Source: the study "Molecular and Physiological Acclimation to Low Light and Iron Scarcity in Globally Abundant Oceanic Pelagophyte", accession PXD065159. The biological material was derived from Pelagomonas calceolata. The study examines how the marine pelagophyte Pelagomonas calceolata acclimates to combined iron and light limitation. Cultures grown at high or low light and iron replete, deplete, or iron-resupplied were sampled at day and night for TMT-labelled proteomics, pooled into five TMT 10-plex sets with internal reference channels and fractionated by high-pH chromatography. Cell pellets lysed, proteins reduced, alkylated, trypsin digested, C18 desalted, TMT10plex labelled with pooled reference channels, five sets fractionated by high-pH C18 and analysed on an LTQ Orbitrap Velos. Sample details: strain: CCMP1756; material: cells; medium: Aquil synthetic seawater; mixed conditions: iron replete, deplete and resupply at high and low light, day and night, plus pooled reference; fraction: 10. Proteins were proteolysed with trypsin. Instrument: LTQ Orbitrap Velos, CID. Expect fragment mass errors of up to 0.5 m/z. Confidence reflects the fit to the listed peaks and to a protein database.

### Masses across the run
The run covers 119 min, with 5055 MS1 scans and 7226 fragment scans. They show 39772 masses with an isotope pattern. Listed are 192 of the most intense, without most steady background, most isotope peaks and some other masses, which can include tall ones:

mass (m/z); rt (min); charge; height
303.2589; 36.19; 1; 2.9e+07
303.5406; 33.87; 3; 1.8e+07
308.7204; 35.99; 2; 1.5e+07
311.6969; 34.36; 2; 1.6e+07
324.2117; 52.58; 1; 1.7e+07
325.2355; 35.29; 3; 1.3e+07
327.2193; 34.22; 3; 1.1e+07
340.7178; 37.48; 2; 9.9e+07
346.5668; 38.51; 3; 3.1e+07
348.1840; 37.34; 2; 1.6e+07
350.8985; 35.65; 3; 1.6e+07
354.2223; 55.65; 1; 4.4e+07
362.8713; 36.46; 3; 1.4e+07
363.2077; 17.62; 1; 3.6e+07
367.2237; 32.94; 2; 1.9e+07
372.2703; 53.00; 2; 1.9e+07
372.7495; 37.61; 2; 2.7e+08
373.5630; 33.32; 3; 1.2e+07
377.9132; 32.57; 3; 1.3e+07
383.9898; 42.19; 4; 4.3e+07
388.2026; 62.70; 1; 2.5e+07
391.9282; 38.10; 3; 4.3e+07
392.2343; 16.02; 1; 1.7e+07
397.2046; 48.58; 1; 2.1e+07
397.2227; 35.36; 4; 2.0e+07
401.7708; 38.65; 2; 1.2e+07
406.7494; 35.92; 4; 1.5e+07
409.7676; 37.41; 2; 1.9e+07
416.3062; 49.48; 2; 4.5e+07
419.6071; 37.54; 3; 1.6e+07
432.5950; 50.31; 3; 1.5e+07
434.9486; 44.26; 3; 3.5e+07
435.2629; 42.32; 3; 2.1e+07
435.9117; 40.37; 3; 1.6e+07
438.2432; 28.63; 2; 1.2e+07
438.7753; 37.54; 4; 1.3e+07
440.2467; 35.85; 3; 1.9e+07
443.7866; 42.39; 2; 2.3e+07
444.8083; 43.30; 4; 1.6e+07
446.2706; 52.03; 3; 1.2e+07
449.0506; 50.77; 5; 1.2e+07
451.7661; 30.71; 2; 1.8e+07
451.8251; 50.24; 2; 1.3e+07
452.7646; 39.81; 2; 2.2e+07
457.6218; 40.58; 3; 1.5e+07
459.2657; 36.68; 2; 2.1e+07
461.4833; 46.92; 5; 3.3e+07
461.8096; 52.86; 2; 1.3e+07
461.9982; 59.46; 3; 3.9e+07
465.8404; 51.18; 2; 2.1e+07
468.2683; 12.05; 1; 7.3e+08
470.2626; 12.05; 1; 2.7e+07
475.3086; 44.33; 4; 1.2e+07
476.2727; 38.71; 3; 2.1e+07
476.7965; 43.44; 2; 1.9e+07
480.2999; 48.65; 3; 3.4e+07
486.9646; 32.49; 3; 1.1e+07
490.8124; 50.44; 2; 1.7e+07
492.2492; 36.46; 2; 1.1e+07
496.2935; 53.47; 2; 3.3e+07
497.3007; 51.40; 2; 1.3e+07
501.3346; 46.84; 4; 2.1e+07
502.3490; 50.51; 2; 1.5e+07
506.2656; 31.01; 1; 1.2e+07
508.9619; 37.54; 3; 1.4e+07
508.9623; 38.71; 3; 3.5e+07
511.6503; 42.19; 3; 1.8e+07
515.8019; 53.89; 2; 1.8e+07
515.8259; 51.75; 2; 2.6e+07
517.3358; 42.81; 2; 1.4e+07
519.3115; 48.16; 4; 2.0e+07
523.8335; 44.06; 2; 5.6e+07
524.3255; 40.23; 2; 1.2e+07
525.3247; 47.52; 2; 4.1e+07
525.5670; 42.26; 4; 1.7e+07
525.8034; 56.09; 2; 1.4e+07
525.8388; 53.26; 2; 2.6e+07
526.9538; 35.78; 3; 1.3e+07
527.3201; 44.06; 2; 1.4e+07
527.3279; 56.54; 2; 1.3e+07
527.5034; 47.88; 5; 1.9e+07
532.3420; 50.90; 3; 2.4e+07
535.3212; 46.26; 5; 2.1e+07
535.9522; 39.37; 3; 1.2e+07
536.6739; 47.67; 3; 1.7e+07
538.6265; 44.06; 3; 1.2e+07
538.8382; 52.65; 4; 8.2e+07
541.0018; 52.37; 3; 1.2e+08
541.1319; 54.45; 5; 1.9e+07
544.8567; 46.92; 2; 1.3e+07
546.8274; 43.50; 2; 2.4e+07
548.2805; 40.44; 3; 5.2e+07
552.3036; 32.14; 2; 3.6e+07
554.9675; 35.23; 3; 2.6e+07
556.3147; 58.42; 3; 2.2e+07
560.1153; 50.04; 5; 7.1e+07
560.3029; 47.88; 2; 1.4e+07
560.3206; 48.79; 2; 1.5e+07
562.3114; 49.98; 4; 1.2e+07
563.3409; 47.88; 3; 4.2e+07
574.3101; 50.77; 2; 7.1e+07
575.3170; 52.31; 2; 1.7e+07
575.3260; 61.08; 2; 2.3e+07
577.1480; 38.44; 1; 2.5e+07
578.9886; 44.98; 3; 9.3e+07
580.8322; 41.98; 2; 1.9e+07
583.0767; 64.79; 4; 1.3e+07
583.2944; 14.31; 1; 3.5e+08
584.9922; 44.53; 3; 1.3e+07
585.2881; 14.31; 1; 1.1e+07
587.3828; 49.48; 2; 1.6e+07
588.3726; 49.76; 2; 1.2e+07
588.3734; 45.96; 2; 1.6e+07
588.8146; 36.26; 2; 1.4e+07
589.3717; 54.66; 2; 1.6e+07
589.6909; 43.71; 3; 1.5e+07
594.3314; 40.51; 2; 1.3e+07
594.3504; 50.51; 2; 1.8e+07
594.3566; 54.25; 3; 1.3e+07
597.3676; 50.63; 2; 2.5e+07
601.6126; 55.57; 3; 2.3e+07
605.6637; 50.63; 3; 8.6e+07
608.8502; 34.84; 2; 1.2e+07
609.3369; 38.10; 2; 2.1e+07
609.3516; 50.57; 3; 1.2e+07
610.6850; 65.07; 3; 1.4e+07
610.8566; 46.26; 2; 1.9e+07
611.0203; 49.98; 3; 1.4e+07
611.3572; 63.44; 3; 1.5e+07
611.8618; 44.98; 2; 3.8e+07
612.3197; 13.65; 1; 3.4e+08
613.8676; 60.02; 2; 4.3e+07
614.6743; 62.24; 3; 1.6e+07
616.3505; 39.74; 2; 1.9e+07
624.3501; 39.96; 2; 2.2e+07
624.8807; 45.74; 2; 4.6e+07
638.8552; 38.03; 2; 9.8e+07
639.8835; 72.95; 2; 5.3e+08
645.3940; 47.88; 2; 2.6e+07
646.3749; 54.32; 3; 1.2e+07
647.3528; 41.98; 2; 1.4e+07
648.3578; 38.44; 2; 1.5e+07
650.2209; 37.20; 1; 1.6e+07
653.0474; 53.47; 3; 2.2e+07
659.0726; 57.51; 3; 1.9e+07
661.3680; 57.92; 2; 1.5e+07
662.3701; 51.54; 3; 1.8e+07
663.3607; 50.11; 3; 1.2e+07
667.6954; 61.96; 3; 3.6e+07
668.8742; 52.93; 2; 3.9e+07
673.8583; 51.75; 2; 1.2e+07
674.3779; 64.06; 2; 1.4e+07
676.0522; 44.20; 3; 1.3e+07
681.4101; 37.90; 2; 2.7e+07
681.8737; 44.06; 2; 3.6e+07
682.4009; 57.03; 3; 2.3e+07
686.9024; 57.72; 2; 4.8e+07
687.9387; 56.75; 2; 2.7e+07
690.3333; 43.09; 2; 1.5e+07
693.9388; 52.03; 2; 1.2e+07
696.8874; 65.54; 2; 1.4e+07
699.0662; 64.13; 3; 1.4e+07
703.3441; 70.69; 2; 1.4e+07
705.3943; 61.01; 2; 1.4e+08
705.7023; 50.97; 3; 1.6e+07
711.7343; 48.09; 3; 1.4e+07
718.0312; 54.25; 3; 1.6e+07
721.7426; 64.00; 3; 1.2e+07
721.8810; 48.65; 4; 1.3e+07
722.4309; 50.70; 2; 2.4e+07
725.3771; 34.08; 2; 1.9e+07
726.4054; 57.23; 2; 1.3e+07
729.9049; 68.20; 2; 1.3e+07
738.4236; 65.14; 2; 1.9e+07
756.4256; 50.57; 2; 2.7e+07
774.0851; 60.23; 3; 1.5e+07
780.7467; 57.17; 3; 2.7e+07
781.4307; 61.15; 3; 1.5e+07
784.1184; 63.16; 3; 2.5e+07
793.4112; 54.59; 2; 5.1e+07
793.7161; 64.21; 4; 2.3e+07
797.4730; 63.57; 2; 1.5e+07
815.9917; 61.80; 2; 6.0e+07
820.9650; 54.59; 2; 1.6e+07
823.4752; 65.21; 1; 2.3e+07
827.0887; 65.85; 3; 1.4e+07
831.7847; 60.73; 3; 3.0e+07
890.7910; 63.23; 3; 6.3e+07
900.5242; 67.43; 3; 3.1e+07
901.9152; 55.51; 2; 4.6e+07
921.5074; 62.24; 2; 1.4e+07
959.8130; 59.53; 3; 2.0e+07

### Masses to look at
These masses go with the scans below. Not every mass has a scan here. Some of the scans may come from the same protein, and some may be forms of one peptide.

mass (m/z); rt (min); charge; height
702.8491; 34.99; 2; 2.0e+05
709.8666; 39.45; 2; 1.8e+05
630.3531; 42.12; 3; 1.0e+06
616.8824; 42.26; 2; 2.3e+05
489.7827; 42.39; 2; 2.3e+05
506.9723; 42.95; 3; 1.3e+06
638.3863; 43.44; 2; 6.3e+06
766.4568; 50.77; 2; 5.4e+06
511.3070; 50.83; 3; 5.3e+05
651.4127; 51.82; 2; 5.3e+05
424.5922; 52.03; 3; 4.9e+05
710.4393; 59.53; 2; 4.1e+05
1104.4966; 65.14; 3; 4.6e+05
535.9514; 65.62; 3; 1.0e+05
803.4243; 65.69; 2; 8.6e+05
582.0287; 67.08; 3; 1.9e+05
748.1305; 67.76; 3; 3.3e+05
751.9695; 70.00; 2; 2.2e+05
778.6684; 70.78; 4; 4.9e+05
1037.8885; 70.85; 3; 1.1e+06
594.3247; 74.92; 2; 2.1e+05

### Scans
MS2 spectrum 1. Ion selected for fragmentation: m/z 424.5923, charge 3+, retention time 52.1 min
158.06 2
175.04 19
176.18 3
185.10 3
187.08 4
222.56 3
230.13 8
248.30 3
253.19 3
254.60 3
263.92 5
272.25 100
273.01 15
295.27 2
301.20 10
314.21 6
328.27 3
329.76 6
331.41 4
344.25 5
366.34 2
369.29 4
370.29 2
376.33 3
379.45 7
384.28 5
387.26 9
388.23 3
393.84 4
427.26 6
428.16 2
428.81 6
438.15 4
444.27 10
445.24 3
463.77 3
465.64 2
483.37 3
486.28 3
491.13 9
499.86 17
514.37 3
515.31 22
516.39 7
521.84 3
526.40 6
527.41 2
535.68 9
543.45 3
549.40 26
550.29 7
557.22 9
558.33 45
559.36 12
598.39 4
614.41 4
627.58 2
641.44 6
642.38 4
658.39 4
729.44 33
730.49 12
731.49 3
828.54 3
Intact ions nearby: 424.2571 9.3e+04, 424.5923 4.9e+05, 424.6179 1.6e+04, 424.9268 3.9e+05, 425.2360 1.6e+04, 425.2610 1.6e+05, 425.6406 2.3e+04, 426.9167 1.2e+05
Suggested sequence: (tmt)-ADVVDVLRR
Confidence in the match: 0.99
Next best: n/a
Fragment assignments: 175.04 (y(1)+) | 444.27 (y(3)+) | 543.45 (y(4)+) | 272.25 (y(4)++) | 658.39 (y(5)+) | 329.76 (y(5)++) | 428.81 (y(7)++) | 486.28 (y(8)++) | 301.20 (b(1)+) | 515.31 (b(3)+) | 614.41 (b(4)+) | 729.44 (b(5)+) | 828.54 (b(6)+) | 549.40 (b(8)++) | 158.06 (y(1)-NH3+) | 314.21 (y(2)-NH3+) | 427.26 (y(3)-NH3+) | 428.16 (y(3)-NH3+ isotope) | 445.24 (y(3)+ isotope) | 516.39 (b(3)+ isotope) | 730.49 (b(5)+ isotope)

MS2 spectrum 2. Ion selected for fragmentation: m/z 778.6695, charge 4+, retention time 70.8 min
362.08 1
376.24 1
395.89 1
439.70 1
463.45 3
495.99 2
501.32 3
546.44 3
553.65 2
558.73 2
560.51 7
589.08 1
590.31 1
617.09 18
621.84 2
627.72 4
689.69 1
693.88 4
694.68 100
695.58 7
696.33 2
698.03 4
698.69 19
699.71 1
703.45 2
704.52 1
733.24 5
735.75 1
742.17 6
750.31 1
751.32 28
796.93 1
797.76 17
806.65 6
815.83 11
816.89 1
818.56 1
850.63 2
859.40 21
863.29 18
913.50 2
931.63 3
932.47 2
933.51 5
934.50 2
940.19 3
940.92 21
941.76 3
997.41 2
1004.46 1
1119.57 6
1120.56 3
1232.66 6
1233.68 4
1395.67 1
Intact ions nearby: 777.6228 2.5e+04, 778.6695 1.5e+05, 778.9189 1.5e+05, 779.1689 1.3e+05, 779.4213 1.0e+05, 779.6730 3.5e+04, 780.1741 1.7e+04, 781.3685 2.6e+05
Suggested sequence: (tmt)-SGTDIDDWLYSELPNADLSGK(tmt)K(tmt)
Confidence in the match: 0.99
Next best: n/a
Fragment assignments: 694.68 (y(9)++) | 751.32 (y(10)++) | 815.83 (y(11)++) | 859.40 (y(12)++) | 940.92 (y(13)++) | 627.72 (y(13)+++) | 997.41 (y(14)++) | 933.51 (b(7)+) | 1119.57 (b(8)+) | 1232.66 (b(9)+) | 617.09 (b(9)++) | 698.69 (b(10)++) | 863.29 (b(13)++) | 931.63 (y(13)-H2O++) | 797.76 (b(12)-H2O++ or y(17)-H2O+++) | 934.50 (b(7)+ isotope) | 1120.56 (b(8)+ isotope) | 1233.68 (b(9)+ isotope)

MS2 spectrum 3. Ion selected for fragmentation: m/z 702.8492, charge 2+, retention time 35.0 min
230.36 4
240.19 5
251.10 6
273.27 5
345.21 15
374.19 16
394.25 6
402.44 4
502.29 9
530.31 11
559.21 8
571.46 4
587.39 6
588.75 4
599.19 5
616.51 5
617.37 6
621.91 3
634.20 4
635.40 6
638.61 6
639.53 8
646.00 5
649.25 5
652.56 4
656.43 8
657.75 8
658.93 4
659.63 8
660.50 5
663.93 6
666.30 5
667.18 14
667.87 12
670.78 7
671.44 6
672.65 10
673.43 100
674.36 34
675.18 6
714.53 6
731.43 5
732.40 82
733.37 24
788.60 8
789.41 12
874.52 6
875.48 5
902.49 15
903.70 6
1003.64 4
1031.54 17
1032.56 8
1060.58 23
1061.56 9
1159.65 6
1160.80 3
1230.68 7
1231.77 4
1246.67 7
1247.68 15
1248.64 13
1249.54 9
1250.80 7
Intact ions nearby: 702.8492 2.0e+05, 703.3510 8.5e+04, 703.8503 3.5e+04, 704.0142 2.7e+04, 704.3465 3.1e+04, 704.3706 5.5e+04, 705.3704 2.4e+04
Suggested sequence: (tmt)-DGQSDGIEQAR
Confidence in the match: 0.99
Next best: n/a
Fragment assignments: 616.51 (y(5)+) | 673.43 (y(6)+) | 1060.58 (y(10)+) | 345.21 (b(1)+) | 530.31 (b(3)+) | 617.37 (b(4)+) | 732.40 (b(5)+) | 789.41 (b(6)+) | 902.49 (b(7)+) | 1031.54 (b(8)+) | 1159.65 (b(9)+) | 1230.68 (b(10)+) | 656.43 (y(6)-NH3+) | 502.29 (a(3)+) | 874.52 (a(7)+) | 374.19 (y(3)+ or a(2)+) | 674.36 (y(6)+ isotope) | 733.37 (b(5)+ isotope) | 1032.56 (b(8)+ isotope) | 1061.56 (y(10)+ isotope) | 1160.80 (b(9)+ isotope) | 1231.77 (b(10)+ isotope)

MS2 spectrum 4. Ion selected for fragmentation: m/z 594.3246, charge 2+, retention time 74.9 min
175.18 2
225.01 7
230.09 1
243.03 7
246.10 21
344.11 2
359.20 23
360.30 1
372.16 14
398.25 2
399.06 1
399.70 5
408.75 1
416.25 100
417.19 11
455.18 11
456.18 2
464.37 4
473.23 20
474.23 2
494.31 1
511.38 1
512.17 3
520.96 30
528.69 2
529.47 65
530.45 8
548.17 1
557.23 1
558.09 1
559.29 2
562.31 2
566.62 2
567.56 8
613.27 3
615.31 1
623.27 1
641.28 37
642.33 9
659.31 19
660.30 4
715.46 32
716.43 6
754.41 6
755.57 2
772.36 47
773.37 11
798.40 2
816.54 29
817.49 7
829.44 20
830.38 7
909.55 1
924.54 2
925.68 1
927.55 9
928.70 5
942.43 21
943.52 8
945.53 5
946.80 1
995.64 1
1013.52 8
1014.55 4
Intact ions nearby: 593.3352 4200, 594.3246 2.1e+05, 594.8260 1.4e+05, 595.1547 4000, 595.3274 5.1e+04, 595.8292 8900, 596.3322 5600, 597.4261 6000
Suggested sequence: (ac)-SLETWIGLAR
Confidence in the match: 0.99
Next best: n/a
Fragment assignments: 175.18 (y(1)+) | 246.10 (y(2)+) | 359.20 (y(3)+) | 416.25 (y(4)+) | 529.47 (y(5)+) | 715.46 (y(6)+) | 816.54 (y(7)+) | 945.53 (y(8)+) | 243.03 (b(2)+) | 372.16 (b(3)+) | 473.23 (b(4)+) | 659.31 (b(5)+) | 772.36 (b(6)+) | 829.44 (b(7)+) | 942.43 (b(8)+) | 1013.52 (b(9)+) | 398.25 (y(4)-H2O+) | 399.70 (y(7)-H2O++) | 927.55 (y(8)-H2O+) | 464.37 (y(8)-H2O++) | 520.96 (y(9)-H2O++) | 225.01 (b(2)-H2O+) | 455.18 (b(4)-H2O+) | 641.28 (b(5)-H2O+) | 754.41 (b(6)-H2O+) | 360.30 (y(3)+ isotope) | 417.19 (y(4)+ isotope) | 456.18 (b(4)-H2O+ isotope) | 474.23 (b(4)+ isotope) | 530.45 (y(5)+ isotope) | 642.33 (b(5)-H2O+ isotope) | 660.30 (b(5)+ isotope) | 716.43 (y(6)+ isotope) | 755.57 (b(6)-H2O+ isotope) | 773.37 (b(6)+ isotope) | 817.49 (y(7)+ isotope) | 830.38 (b(7)+ isotope) | 928.70 (y(8)-H2O+ isotope) | 943.52 (b(8)+ isotope) | 1014.55 (b(9)+ isotope)

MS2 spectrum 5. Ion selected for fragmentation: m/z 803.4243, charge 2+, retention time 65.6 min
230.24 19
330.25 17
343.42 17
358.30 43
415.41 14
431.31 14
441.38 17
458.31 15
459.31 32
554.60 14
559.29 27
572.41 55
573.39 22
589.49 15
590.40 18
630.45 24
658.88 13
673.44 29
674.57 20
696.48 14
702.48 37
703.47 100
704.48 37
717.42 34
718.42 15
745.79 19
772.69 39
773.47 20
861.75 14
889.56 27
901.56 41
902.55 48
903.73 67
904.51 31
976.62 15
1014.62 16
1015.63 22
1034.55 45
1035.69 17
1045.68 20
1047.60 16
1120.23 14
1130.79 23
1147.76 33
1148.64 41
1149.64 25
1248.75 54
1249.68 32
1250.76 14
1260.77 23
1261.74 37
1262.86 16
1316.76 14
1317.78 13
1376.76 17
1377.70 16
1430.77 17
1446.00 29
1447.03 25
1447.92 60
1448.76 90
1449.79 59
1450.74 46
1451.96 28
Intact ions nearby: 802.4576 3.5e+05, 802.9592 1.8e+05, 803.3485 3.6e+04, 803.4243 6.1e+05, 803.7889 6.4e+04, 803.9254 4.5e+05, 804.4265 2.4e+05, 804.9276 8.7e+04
Suggested sequence: (tmt)-QTLMWSATWPR
Confidence in the match: 0.99
Next best: n/a
Fragment assignments: 458.31 (y(3)+) | 559.29 (y(4)+) | 630.45 (y(5)+) | 717.42 (y(6)+) | 1034.55 (y(8)+) | 1147.76 (y(9)+) | 1248.75 (y(10)+) | 358.30 (b(1)+) | 459.31 (b(2)+) | 572.41 (b(3)+) | 703.47 (b(4)+) | 889.56 (b(5)+) | 976.62 (b(6)+) | 1047.60 (b(7)+) | 1148.64 (b(8)+) | 1316.76 (b(9)-H2O+) | 330.25 (a(1)+) | 431.31 (a(2)+) | 441.38 (b(2)-H2O+ or y(3)-NH3+) | 573.39 (b(3)+ isotope) | 704.48 (b(4)+ isotope) | 718.42 (y(6)+ isotope) | 1035.69 (y(8)+ isotope) | 1149.64 (b(8)+ isotope) | 1249.68 (y(10)+ isotope) | 1317.78 (b(9)-H2O+ isotope)

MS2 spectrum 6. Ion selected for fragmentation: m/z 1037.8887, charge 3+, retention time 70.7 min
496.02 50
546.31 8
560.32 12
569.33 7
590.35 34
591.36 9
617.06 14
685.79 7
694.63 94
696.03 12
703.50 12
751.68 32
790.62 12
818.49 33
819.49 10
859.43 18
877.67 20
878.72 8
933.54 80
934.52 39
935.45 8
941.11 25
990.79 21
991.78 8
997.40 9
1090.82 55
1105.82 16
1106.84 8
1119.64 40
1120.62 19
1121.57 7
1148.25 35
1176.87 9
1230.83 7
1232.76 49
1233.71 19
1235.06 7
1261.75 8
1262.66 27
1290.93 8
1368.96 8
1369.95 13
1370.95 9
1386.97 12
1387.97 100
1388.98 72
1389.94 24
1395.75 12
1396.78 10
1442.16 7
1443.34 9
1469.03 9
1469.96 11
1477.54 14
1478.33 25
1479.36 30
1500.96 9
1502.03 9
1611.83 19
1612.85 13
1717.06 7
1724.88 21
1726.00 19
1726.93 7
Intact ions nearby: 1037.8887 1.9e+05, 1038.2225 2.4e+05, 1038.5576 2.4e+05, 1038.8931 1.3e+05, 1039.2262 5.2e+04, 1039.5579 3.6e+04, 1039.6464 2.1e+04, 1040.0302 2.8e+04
The same neutral mass as scan 2, at another charge and at about the same time. Shared peaks include scan 2's b(7)+, b(8)+, b(9)+, b(9)++, y(9)++, y(12)++ and y(14)++.
Suggested sequence: (tmt)-SGTDIDDWLYSELPNADLSGK(tmt)K(tmt)
Confidence in the match: 0.99
Next best: n/a
Fragment assignments: 790.62 (y(3)+) | 877.67 (y(4)+) | 990.79 (y(5)+) | 496.02 (y(5)++) | 1105.82 (y(6)+) | 1176.87 (y(7)+) | 1290.93 (y(8)+) | 1387.97 (y(9)+) | 694.63 (y(9)++) | 1500.96 (y(10)+) | 1717.06 (y(12)+) | 859.43 (y(12)++) | 997.40 (y(14)++) | 1261.75 (y(18)++) | 590.35 (b(4)+) | 703.50 (b(5)+) | 818.49 (b(6)+) | 933.54 (b(7)+) | 1119.64 (b(8)+) | 560.32 (b(8)++) | 1232.76 (b(9)+) | 617.06 (b(9)++) | 1395.75 (b(10)+) | 1611.83 (b(12)+) | 1724.88 (b(13)+) | 1368.96 (b(21)++) | 1369.95 (y(20)++ or y(9)-H2O+) | 591.36 (b(4)+ isotope) | 819.49 (b(6)+ isotope) | 878.72 (y(4)+ isotope) | 934.52 (b(7)+ isotope) | 991.78 (y(5)+ isotope) | 1106.84 (y(6)+ isotope) | 1120.62 (b(8)+ isotope) | 1233.71 (b(9)+ isotope) | 1388.98 (y(9)+ isotope) | 1396.78 (b(10)+ isotope) | 1502.03 (y(10)+ isotope) | 1612.85 (b(12)+ isotope) | 1726.00 (b(13)+ isotope)

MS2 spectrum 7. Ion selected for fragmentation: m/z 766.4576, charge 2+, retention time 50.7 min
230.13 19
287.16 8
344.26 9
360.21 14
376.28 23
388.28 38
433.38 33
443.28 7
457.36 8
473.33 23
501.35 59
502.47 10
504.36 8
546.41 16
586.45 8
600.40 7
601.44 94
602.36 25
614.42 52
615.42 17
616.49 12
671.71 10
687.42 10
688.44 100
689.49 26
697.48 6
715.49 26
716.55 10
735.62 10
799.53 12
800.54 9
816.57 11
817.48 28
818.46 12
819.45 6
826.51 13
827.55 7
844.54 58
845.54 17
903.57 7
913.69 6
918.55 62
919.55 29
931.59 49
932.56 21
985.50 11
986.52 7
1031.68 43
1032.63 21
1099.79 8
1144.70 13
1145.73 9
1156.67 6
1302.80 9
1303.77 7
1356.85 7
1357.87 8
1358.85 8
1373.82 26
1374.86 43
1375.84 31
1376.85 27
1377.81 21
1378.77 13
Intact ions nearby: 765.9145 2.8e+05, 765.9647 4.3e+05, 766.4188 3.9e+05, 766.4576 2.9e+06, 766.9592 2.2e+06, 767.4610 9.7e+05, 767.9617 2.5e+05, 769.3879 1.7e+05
Suggested sequence: (tmt)-GTILTESPAGK(tmt)
Confidence in the match: 0.99
Next best: n/a
Fragment assignments: 376.28 (y(1)+) | 433.38 (y(2)+) | 504.36 (y(3)+) | 601.44 (y(4)+) | 688.44 (y(5)+) | 817.48 (y(6)+) | 918.55 (y(7)+) | 1031.68 (y(8)+) | 1144.70 (y(9)+) | 287.16 (b(1)+) | 388.28 (b(2)+) | 501.35 (b(3)+) | 614.42 (b(4)+) | 715.49 (b(5)+) | 844.54 (b(6)+) | 931.59 (b(7)+) | 1099.79 (b(9)+) | 1156.67 (b(10)+) | 799.53 (y(6)-H2O+) | 697.48 (b(5)-H2O+) | 826.51 (b(6)-H2O+) | 913.69 (b(7)-H2O+) | 360.21 (a(2)+) | 473.33 (a(3)+) | 586.45 (a(4)+) | 816.57 (a(6)+) | 903.57 (a(7)+) | 502.47 (b(3)+ isotope) | 602.36 (y(4)+ isotope) | 615.42 (b(4)+ isotope) | 689.49 (y(5)+ isotope) | 716.55 (b(5)+ isotope) | 818.46 (y(6)+ isotope) | 845.54 (b(6)+ isotope) | 919.55 (y(7)+ isotope) | 932.56 (b(7)+ isotope) | 1032.63 (y(8)+ isotope) | 1145.73 (y(9)+ isotope)

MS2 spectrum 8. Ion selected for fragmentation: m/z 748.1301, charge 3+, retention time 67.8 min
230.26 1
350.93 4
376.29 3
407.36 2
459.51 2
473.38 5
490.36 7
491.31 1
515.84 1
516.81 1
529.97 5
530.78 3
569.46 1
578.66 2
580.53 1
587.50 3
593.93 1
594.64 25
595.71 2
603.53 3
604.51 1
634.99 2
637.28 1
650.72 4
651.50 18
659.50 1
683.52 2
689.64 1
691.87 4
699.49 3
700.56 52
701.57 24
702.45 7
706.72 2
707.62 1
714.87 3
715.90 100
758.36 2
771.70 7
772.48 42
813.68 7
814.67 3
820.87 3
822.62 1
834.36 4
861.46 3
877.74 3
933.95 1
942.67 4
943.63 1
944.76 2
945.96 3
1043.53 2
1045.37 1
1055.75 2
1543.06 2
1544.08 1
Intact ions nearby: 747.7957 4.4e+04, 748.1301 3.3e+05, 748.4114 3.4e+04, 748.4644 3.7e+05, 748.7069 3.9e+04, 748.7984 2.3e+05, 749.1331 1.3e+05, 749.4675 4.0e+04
Suggested sequence: (tmt)-K(tmt)PNFLELELPLNK(tmt)
Confidence in the match: 0.99
Next best: n/a
Fragment assignments: 376.29 (y(1)+) | 490.36 (y(2)+) | 603.53 (y(3)+) | 700.56 (y(4)+) | 350.93 (y(4)++) | 813.68 (y(5)+) | 942.67 (y(6)+) | 1055.75 (y(7)+) | 587.50 (b(1)+) | 529.97 (b(5)++) | 594.64 (b(6)++) | 715.90 (b(8)++) | 1543.06 (b(9)+) | 820.87 (b(10)++) | 683.52 (y(4)-NH3+) | 706.72 (b(8)-H2O++) | 491.31 (y(2)+ isotope) | 604.51 (y(3)+ isotope) | 701.57 (y(4)+ isotope) | 814.67 (y(5)+ isotope) | 943.63 (y(6)+ isotope) | 1544.08 (b(9)+ isotope)

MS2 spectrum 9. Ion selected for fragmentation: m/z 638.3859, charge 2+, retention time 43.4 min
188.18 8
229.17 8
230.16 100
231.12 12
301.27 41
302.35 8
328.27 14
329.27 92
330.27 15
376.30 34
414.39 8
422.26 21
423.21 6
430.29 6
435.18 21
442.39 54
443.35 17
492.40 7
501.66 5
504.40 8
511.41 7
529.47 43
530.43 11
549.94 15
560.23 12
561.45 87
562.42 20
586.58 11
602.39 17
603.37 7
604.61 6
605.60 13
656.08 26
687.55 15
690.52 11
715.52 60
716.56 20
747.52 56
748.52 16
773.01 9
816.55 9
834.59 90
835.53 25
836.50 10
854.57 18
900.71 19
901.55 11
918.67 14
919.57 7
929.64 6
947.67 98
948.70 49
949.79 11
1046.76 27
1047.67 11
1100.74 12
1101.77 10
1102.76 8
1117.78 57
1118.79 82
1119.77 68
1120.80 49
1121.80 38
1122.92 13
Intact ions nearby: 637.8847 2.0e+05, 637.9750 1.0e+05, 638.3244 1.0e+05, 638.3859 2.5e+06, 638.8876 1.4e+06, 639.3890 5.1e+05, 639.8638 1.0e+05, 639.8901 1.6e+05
Suggested sequence: (tmt)-VLSGEGQK(tmt)
Confidence in the match: 0.99
Next best: n/a
Fragment assignments: 376.30 (y(1)+) | 504.40 (y(2)+) | 561.45 (y(3)+) | 690.52 (y(4)+) | 747.52 (y(5)+) | 834.59 (y(6)+) | 947.67 (y(7)+) | 329.27 (b(1)+) | 442.39 (b(2)+) | 529.47 (b(3)+) | 586.58 (b(4)+) | 715.52 (b(5)+) | 900.71 (b(7)+) | 816.55 (y(6)-H2O+) | 929.64 (y(7)-H2O+) | 511.41 (b(3)-H2O+) | 301.27 (a(1)+) | 414.39 (a(2)+) | 687.55 (a(5)+) | 443.35 (b(2)+ isotope) | 530.43 (b(3)+ isotope) | 562.42 (y(3)+ isotope) | 716.56 (b(5)+ isotope) | 748.52 (y(5)+ isotope) | 835.53 (y(6)+ isotope) | 901.55 (b(7)+ isotope) | 948.70 (y(7)+ isotope)

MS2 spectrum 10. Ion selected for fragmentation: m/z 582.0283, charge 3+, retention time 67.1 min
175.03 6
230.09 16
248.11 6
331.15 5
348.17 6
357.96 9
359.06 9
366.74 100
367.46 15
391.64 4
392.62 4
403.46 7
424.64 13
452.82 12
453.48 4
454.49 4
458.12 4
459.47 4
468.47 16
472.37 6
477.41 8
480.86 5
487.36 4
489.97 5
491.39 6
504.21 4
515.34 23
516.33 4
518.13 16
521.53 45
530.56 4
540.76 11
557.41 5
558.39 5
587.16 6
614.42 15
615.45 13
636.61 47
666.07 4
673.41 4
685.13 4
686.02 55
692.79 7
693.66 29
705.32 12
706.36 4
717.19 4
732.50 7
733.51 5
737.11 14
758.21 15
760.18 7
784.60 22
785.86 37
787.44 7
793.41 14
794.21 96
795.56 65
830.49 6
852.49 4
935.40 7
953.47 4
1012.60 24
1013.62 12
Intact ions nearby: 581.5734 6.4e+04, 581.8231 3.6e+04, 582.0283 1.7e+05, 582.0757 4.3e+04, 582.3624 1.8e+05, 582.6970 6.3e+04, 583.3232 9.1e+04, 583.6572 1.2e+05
Suggested sequence: (tmt)-EGVVAVLDSLK(tmt)R
Confidence in the match: 0.99
Next best: n/a
Fragment assignments: 175.03 (y(1)+) | 732.50 (y(4)+) | 366.74 (y(4)++) | 424.64 (y(5)++) | 480.86 (y(6)++) | 530.56 (y(7)++) | 693.66 (y(11)++) | 515.34 (b(3)+) | 614.42 (b(4)+) | 784.60 (b(6)+) | 1012.60 (b(8)+) | 785.86 (b(11)++) | 830.49 (y(5)-NH3+) | 521.53 (y(7)-H2O++) | 487.36 (a(3)+) | 516.33 (b(3)+ isotope) | 1013.62 (b(8)+ isotope)

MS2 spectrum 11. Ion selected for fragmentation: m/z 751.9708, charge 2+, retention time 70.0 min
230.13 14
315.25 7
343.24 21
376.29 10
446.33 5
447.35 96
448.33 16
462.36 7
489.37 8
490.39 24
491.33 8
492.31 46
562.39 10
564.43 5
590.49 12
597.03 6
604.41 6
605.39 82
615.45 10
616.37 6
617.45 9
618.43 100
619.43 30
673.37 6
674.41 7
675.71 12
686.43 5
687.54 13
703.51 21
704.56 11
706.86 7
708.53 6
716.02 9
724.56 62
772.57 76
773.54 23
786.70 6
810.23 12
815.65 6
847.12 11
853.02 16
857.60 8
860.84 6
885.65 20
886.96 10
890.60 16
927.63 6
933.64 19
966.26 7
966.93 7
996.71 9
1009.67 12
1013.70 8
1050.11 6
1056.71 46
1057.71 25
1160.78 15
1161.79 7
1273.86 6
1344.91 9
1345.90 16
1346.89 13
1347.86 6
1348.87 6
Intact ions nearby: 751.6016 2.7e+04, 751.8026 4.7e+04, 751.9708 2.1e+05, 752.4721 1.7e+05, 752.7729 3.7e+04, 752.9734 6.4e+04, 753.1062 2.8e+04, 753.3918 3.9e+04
Suggested sequence: (tmt)-LFQLPLDAK(tmt)
Confidence in the match: 0.99
Next best: n/a
Fragment assignments: 376.29 (y(1)+) | 447.35 (y(2)+) | 562.39 (y(3)+) | 772.57 (y(5)+) | 885.65 (y(6)+) | 1013.70 (y(7)+) | 1160.78 (y(8)+) | 343.24 (b(1)+) | 490.39 (b(2)+) | 618.43 (b(3)+) | 1056.71 (b(7)+) | 996.71 (y(7)-NH3+) | 315.25 (a(1)+) | 462.36 (a(2)+) | 590.49 (a(3)+) | 703.51 (a(4)+) | 448.33 (y(2)+ isotope) | 491.33 (b(2)+ isotope) | 619.43 (b(3)+ isotope) | 773.54 (y(5)+ isotope) | 1057.71 (b(7)+ isotope) | 1161.79 (y(8)+ isotope)

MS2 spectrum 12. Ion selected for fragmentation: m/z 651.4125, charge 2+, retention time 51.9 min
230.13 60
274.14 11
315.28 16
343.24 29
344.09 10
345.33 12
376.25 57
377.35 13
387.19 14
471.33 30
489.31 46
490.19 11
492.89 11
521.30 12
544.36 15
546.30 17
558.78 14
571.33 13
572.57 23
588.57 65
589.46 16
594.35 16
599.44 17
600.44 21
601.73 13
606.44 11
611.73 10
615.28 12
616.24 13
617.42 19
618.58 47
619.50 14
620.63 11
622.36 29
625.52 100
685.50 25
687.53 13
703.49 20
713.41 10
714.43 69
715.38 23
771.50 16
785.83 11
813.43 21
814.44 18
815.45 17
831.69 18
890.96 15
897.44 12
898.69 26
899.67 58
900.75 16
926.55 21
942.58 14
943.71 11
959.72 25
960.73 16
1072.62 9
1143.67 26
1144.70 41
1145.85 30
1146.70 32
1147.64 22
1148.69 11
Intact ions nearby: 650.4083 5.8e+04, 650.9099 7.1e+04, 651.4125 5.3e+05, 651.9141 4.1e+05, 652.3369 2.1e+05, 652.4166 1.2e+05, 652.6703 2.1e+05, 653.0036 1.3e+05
Suggested sequence: (tmt)-IQQDVLK(tmt)
Confidence in the match: 0.99
Next best: n/a
Fragment assignments: 376.25 (y(1)+) | 489.31 (y(2)+) | 588.57 (y(3)+) | 703.49 (y(4)+) | 959.72 (y(6)+) | 343.24 (b(1)+) | 471.33 (b(2)+) | 599.44 (b(3)+) | 714.43 (b(4)+) | 813.43 (b(5)+) | 926.55 (b(6)+) | 942.58 (y(6)-NH3+) | 315.28 (a(1)+) | 571.33 (a(3)+) | 377.35 (y(1)+ isotope) | 490.19 (y(2)+ isotope) | 589.46 (y(3)+ isotope) | 715.38 (b(4)+ isotope) | 943.71 (y(6)-NH3+ isotope) | 960.73 (y(6)+ isotope)

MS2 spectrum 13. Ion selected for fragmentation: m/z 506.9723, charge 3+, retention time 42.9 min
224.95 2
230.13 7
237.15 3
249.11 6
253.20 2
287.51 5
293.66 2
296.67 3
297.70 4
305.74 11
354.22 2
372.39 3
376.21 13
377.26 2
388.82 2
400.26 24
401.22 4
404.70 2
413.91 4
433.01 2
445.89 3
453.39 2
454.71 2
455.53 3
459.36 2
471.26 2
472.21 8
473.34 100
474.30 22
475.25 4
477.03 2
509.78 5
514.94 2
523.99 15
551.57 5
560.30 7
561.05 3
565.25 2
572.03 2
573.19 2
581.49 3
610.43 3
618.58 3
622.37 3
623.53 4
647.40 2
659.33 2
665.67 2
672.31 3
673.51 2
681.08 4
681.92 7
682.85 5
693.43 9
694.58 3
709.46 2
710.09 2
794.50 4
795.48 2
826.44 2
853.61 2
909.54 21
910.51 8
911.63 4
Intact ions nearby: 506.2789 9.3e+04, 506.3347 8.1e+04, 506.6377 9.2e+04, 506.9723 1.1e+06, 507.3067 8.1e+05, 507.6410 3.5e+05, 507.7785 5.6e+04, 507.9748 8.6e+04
Suggested sequence: (tmt)-GLPPVTDHPK(tmt)
Confidence in the match: 0.99
Next best: n/a
Fragment assignments: 376.21 (y(1)+) | 473.34 (y(2)+) | 610.43 (y(3)+) | 305.74 (y(3)++) | 826.44 (y(5)+) | 413.91 (y(5)++) | 560.30 (y(8)++) | 400.26 (b(2)+) | 693.43 (b(5)+) | 794.50 (b(6)+) | 909.54 (b(7)+) | 523.99 (b(8)++) | 377.26 (y(1)+ isotope) | 401.22 (b(2)+ isotope) | 474.30 (y(2)+ isotope) | 694.58 (b(5)+ isotope) | 795.48 (b(6)+ isotope) | 910.51 (b(7)+ isotope)

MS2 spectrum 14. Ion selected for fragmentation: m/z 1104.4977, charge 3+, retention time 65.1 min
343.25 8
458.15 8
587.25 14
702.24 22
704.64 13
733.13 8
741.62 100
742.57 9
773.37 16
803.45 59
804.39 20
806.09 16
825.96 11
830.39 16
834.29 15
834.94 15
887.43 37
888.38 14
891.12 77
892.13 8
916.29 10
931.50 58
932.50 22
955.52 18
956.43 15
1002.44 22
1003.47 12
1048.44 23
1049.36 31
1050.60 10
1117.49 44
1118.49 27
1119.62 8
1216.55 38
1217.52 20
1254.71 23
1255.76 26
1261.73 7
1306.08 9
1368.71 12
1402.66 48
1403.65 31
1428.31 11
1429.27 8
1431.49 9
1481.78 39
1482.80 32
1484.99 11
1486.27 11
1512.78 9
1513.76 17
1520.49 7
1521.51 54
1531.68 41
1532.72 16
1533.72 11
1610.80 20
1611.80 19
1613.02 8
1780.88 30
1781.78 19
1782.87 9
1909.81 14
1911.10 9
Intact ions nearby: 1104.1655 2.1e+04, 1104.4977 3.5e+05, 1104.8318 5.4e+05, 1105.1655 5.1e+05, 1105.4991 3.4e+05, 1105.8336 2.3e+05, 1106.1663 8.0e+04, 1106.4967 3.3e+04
Suggested sequence: (tmt)-AATC(cam)AVQYC(cam)NIEGIEWVDDGGADEDAPR
Confidence in the match: 0.99
Next best: n/a
Fragment assignments: 343.25 (y(3)+) | 458.15 (y(4)+) | 587.25 (y(5)+) | 773.37 (y(7)+) | 830.39 (y(8)+) | 887.43 (y(9)+) | 1002.44 (y(10)+) | 1117.49 (y(11)+) | 1216.55 (y(12)+) | 1402.66 (y(13)+) | 1531.68 (y(14)+) | 916.29 (y(17)++) | 803.45 (b(6)+) | 931.50 (b(7)+) | 1254.71 (b(9)+) | 1368.71 (b(10)+) | 1481.78 (b(11)+) | 741.62 (b(11)++) | 1610.80 (b(12)+) | 806.09 (b(12)++) | 1780.88 (b(14)+) | 891.12 (b(14)++) | 1909.81 (b(15)+) | 955.52 (b(15)++) | 1048.44 (b(16)++) | 1306.08 (b(22)++) | 1484.99 (b(25)++) | 1520.49 (b(26)++) | 702.24 (y(6)+ or y(13)++) | 804.39 (b(6)+ isotope) | 888.38 (y(9)+ isotope) | 932.50 (b(7)+ isotope) | 1003.47 (y(10)+ isotope) | 1118.49 (y(11)+ isotope) | 1217.52 (y(12)+ isotope) | 1403.65 (y(13)+ isotope) | 1482.80 (b(11)+ isotope) | 1532.72 (y(14)+ isotope) | 1611.80 (b(12)+ isotope) | 1781.78 (b(14)+ isotope)

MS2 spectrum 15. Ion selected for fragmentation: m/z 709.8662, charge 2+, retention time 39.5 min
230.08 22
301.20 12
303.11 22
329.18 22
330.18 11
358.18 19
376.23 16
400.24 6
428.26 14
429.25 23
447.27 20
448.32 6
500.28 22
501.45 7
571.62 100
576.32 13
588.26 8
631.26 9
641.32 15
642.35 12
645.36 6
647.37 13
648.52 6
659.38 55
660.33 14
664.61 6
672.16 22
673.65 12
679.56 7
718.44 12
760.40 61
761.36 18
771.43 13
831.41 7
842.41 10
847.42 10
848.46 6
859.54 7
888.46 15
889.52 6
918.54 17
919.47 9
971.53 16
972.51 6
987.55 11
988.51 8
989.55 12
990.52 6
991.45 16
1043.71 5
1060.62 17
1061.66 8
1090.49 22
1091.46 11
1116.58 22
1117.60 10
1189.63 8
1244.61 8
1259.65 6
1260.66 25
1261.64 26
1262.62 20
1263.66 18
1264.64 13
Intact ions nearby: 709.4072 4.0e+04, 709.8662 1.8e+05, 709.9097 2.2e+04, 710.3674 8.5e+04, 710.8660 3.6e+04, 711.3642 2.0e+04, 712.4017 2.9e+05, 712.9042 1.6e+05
Suggested sequence: (tmt)-VVC(cam)GDQVEQR
Confidence in the match: 0.99
Next best: n/a
Fragment assignments: 303.11 (y(2)+) | 659.38 (y(5)+) | 831.41 (y(7)+) | 991.45 (y(8)+) | 1090.49 (y(9)+) | 329.18 (b(1)+) | 428.26 (b(2)+) | 588.26 (b(3)+) | 645.36 (b(4)+) | 760.40 (b(5)+) | 888.46 (b(6)+) | 987.55 (b(7)+) | 1116.58 (b(8)+) | 1244.61 (b(9)+) | 641.32 (y(5)-H2O+) | 301.20 (a(1)+) | 400.24 (a(2)+) | 660.33 (y(5)+ isotope) | 761.36 (b(5)+ isotope) | 889.52 (b(6)+ isotope) | 988.51 (b(7)+ isotope) | 1091.46 (y(9)+ isotope) | 1117.60 (b(8)+ isotope)

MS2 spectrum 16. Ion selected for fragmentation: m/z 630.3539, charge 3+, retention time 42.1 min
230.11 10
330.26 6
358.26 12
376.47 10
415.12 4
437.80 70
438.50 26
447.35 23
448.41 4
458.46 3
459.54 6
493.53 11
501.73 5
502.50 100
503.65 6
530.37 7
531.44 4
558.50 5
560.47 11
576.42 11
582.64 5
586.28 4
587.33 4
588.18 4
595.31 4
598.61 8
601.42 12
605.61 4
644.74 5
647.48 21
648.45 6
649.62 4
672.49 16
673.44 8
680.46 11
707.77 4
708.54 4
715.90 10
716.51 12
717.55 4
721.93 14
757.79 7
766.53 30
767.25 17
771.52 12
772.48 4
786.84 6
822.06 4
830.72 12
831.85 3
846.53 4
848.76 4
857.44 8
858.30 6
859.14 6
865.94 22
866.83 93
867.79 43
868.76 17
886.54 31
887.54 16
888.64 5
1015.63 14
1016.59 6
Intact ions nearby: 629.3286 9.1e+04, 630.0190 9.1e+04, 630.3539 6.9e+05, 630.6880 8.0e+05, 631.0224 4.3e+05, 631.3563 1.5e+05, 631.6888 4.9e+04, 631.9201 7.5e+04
Suggested sequence: (tmt)-QTAAAVDEARAEAK(tmt)
Confidence in the match: 0.99
Next best: n/a
Fragment assignments: 376.47 (y(1)+) | 447.35 (y(2)+) | 576.42 (y(3)+) | 647.48 (y(4)+) | 437.80 (y(6)++) | 502.50 (y(7)++) | 680.46 (y(11)++) | 715.90 (y(12)++) | 766.53 (y(13)++) | 358.26 (b(1)+) | 530.37 (b(3)+) | 601.42 (b(4)+) | 672.49 (b(5)+) | 771.52 (b(6)+) | 886.54 (b(7)+) | 1015.63 (b(8)+) | 721.93 (b(12)++) | 558.50 (y(3)-H2O+) | 493.53 (y(7)-H2O++) | 330.26 (a(1)+) | 448.41 (y(2)+ isotope) | 673.44 (b(5)+ isotope) | 772.48 (b(6)+ isotope) | 887.54 (b(7)+ isotope) | 1016.59 (b(8)+ isotope)

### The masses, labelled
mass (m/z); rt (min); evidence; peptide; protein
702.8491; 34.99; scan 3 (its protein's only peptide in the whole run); (tmt)-DGQSDGIEQAR; J domain-containing protein (A0A7S3ZLI8) (rests on one peptide)
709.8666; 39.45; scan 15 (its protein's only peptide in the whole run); (tmt)-VVC(cam)GDQVEQR; Carbamoyltransferase (A0A7S3ZNP2) (rests on one peptide)
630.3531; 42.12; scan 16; (tmt)-QTAAAVDEARAEAK(tmt); GRIP domain-containing protein (A0A7S4A3B2)
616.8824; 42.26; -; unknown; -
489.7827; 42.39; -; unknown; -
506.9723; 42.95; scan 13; (tmt)-GLPPVTDHPK(tmt); Uncharacterized protein (A0A8J2STX4)
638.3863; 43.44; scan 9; (tmt)-VLSGEGQK(tmt); Uncharacterized protein (A0A7S4E2E4)
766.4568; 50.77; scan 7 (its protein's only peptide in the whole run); (tmt)-GTILTESPAGK(tmt); ferredoxin--NADP(+) reductase (A0A8J2SVJ3) (rests on one peptide)
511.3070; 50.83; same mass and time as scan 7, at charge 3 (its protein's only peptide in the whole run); (tmt)-GTILTESPAGK(tmt); ferredoxin--NADP(+) reductase (A0A8J2SVJ3) (rests on one peptide)
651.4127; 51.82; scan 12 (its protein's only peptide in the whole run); (tmt)-IQQDVLK(tmt); Uncharacterized protein (A0A8J2SEE2) (rests on one peptide)
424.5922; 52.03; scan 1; (tmt)-ADVVDVLRR; GRIP domain-containing protein (A0A7S4A3B2)
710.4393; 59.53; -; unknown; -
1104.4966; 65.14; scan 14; (tmt)-AATC(cam)AVQYC(cam)NIEGIEWVDDGGADEDAPR; Uncharacterized protein (A0A8J2STX4)
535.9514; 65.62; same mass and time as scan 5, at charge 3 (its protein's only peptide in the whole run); (tmt)-QTLMWSATWPR; Kinesin-like protein (A0A8J2WZ48) (rests on one peptide)
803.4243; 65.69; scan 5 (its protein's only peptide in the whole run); (tmt)-QTLMWSATWPR; Kinesin-like protein (A0A8J2WZ48) (rests on one peptide)
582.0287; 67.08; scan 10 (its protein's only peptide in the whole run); (tmt)-EGVVAVLDSLK(tmt)R; SAP domain-containing protein (A0A8J2WPR8) (rests on one peptide)
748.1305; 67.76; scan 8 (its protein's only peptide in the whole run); (tmt)-K(tmt)PNFLELELPLNK(tmt); NADH:ubiquinone oxidoreductase intermediate-associated protein 30 domain-containing protein (A0A8J2X1V5) (rests on one peptide)
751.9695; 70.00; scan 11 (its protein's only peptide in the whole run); (tmt)-LFQLPLDAK(tmt); DNA-directed RNA polymerase subunit (A0A8J2WSH6) (rests on one peptide)
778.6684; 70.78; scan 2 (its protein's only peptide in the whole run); (tmt)-SGTDIDDWLYSELPNADLSGK(tmt)K(tmt); Flavodoxin-like domain-containing protein (A0A8J2WZB9) (rests on one peptide)
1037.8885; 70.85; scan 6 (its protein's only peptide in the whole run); (tmt)-SGTDIDDWLYSELPNADLSGK(tmt)K(tmt); Flavodoxin-like domain-containing protein (A0A8J2WZB9) (rests on one peptide)
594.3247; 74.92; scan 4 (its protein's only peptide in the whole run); (ac)-SLETWIGLAR; Uncharacterized protein (A0A8J2SIT1) (rests on one peptide)

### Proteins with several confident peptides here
- Scans 1 and 16: 2 peptides of GRIP domain-containing protein (PCAL00307_LOCUS17633, A0A7S4A3B2). These scans cover residues 566-579 and 912-920 of its 1053 residues.
- Scans 13 and 14: 2 peptides of Uncharacterized protein (PECAL_4P01680, A0A8J2STX4). These scans cover residues 245-254 and 416-443 of its 475 residues.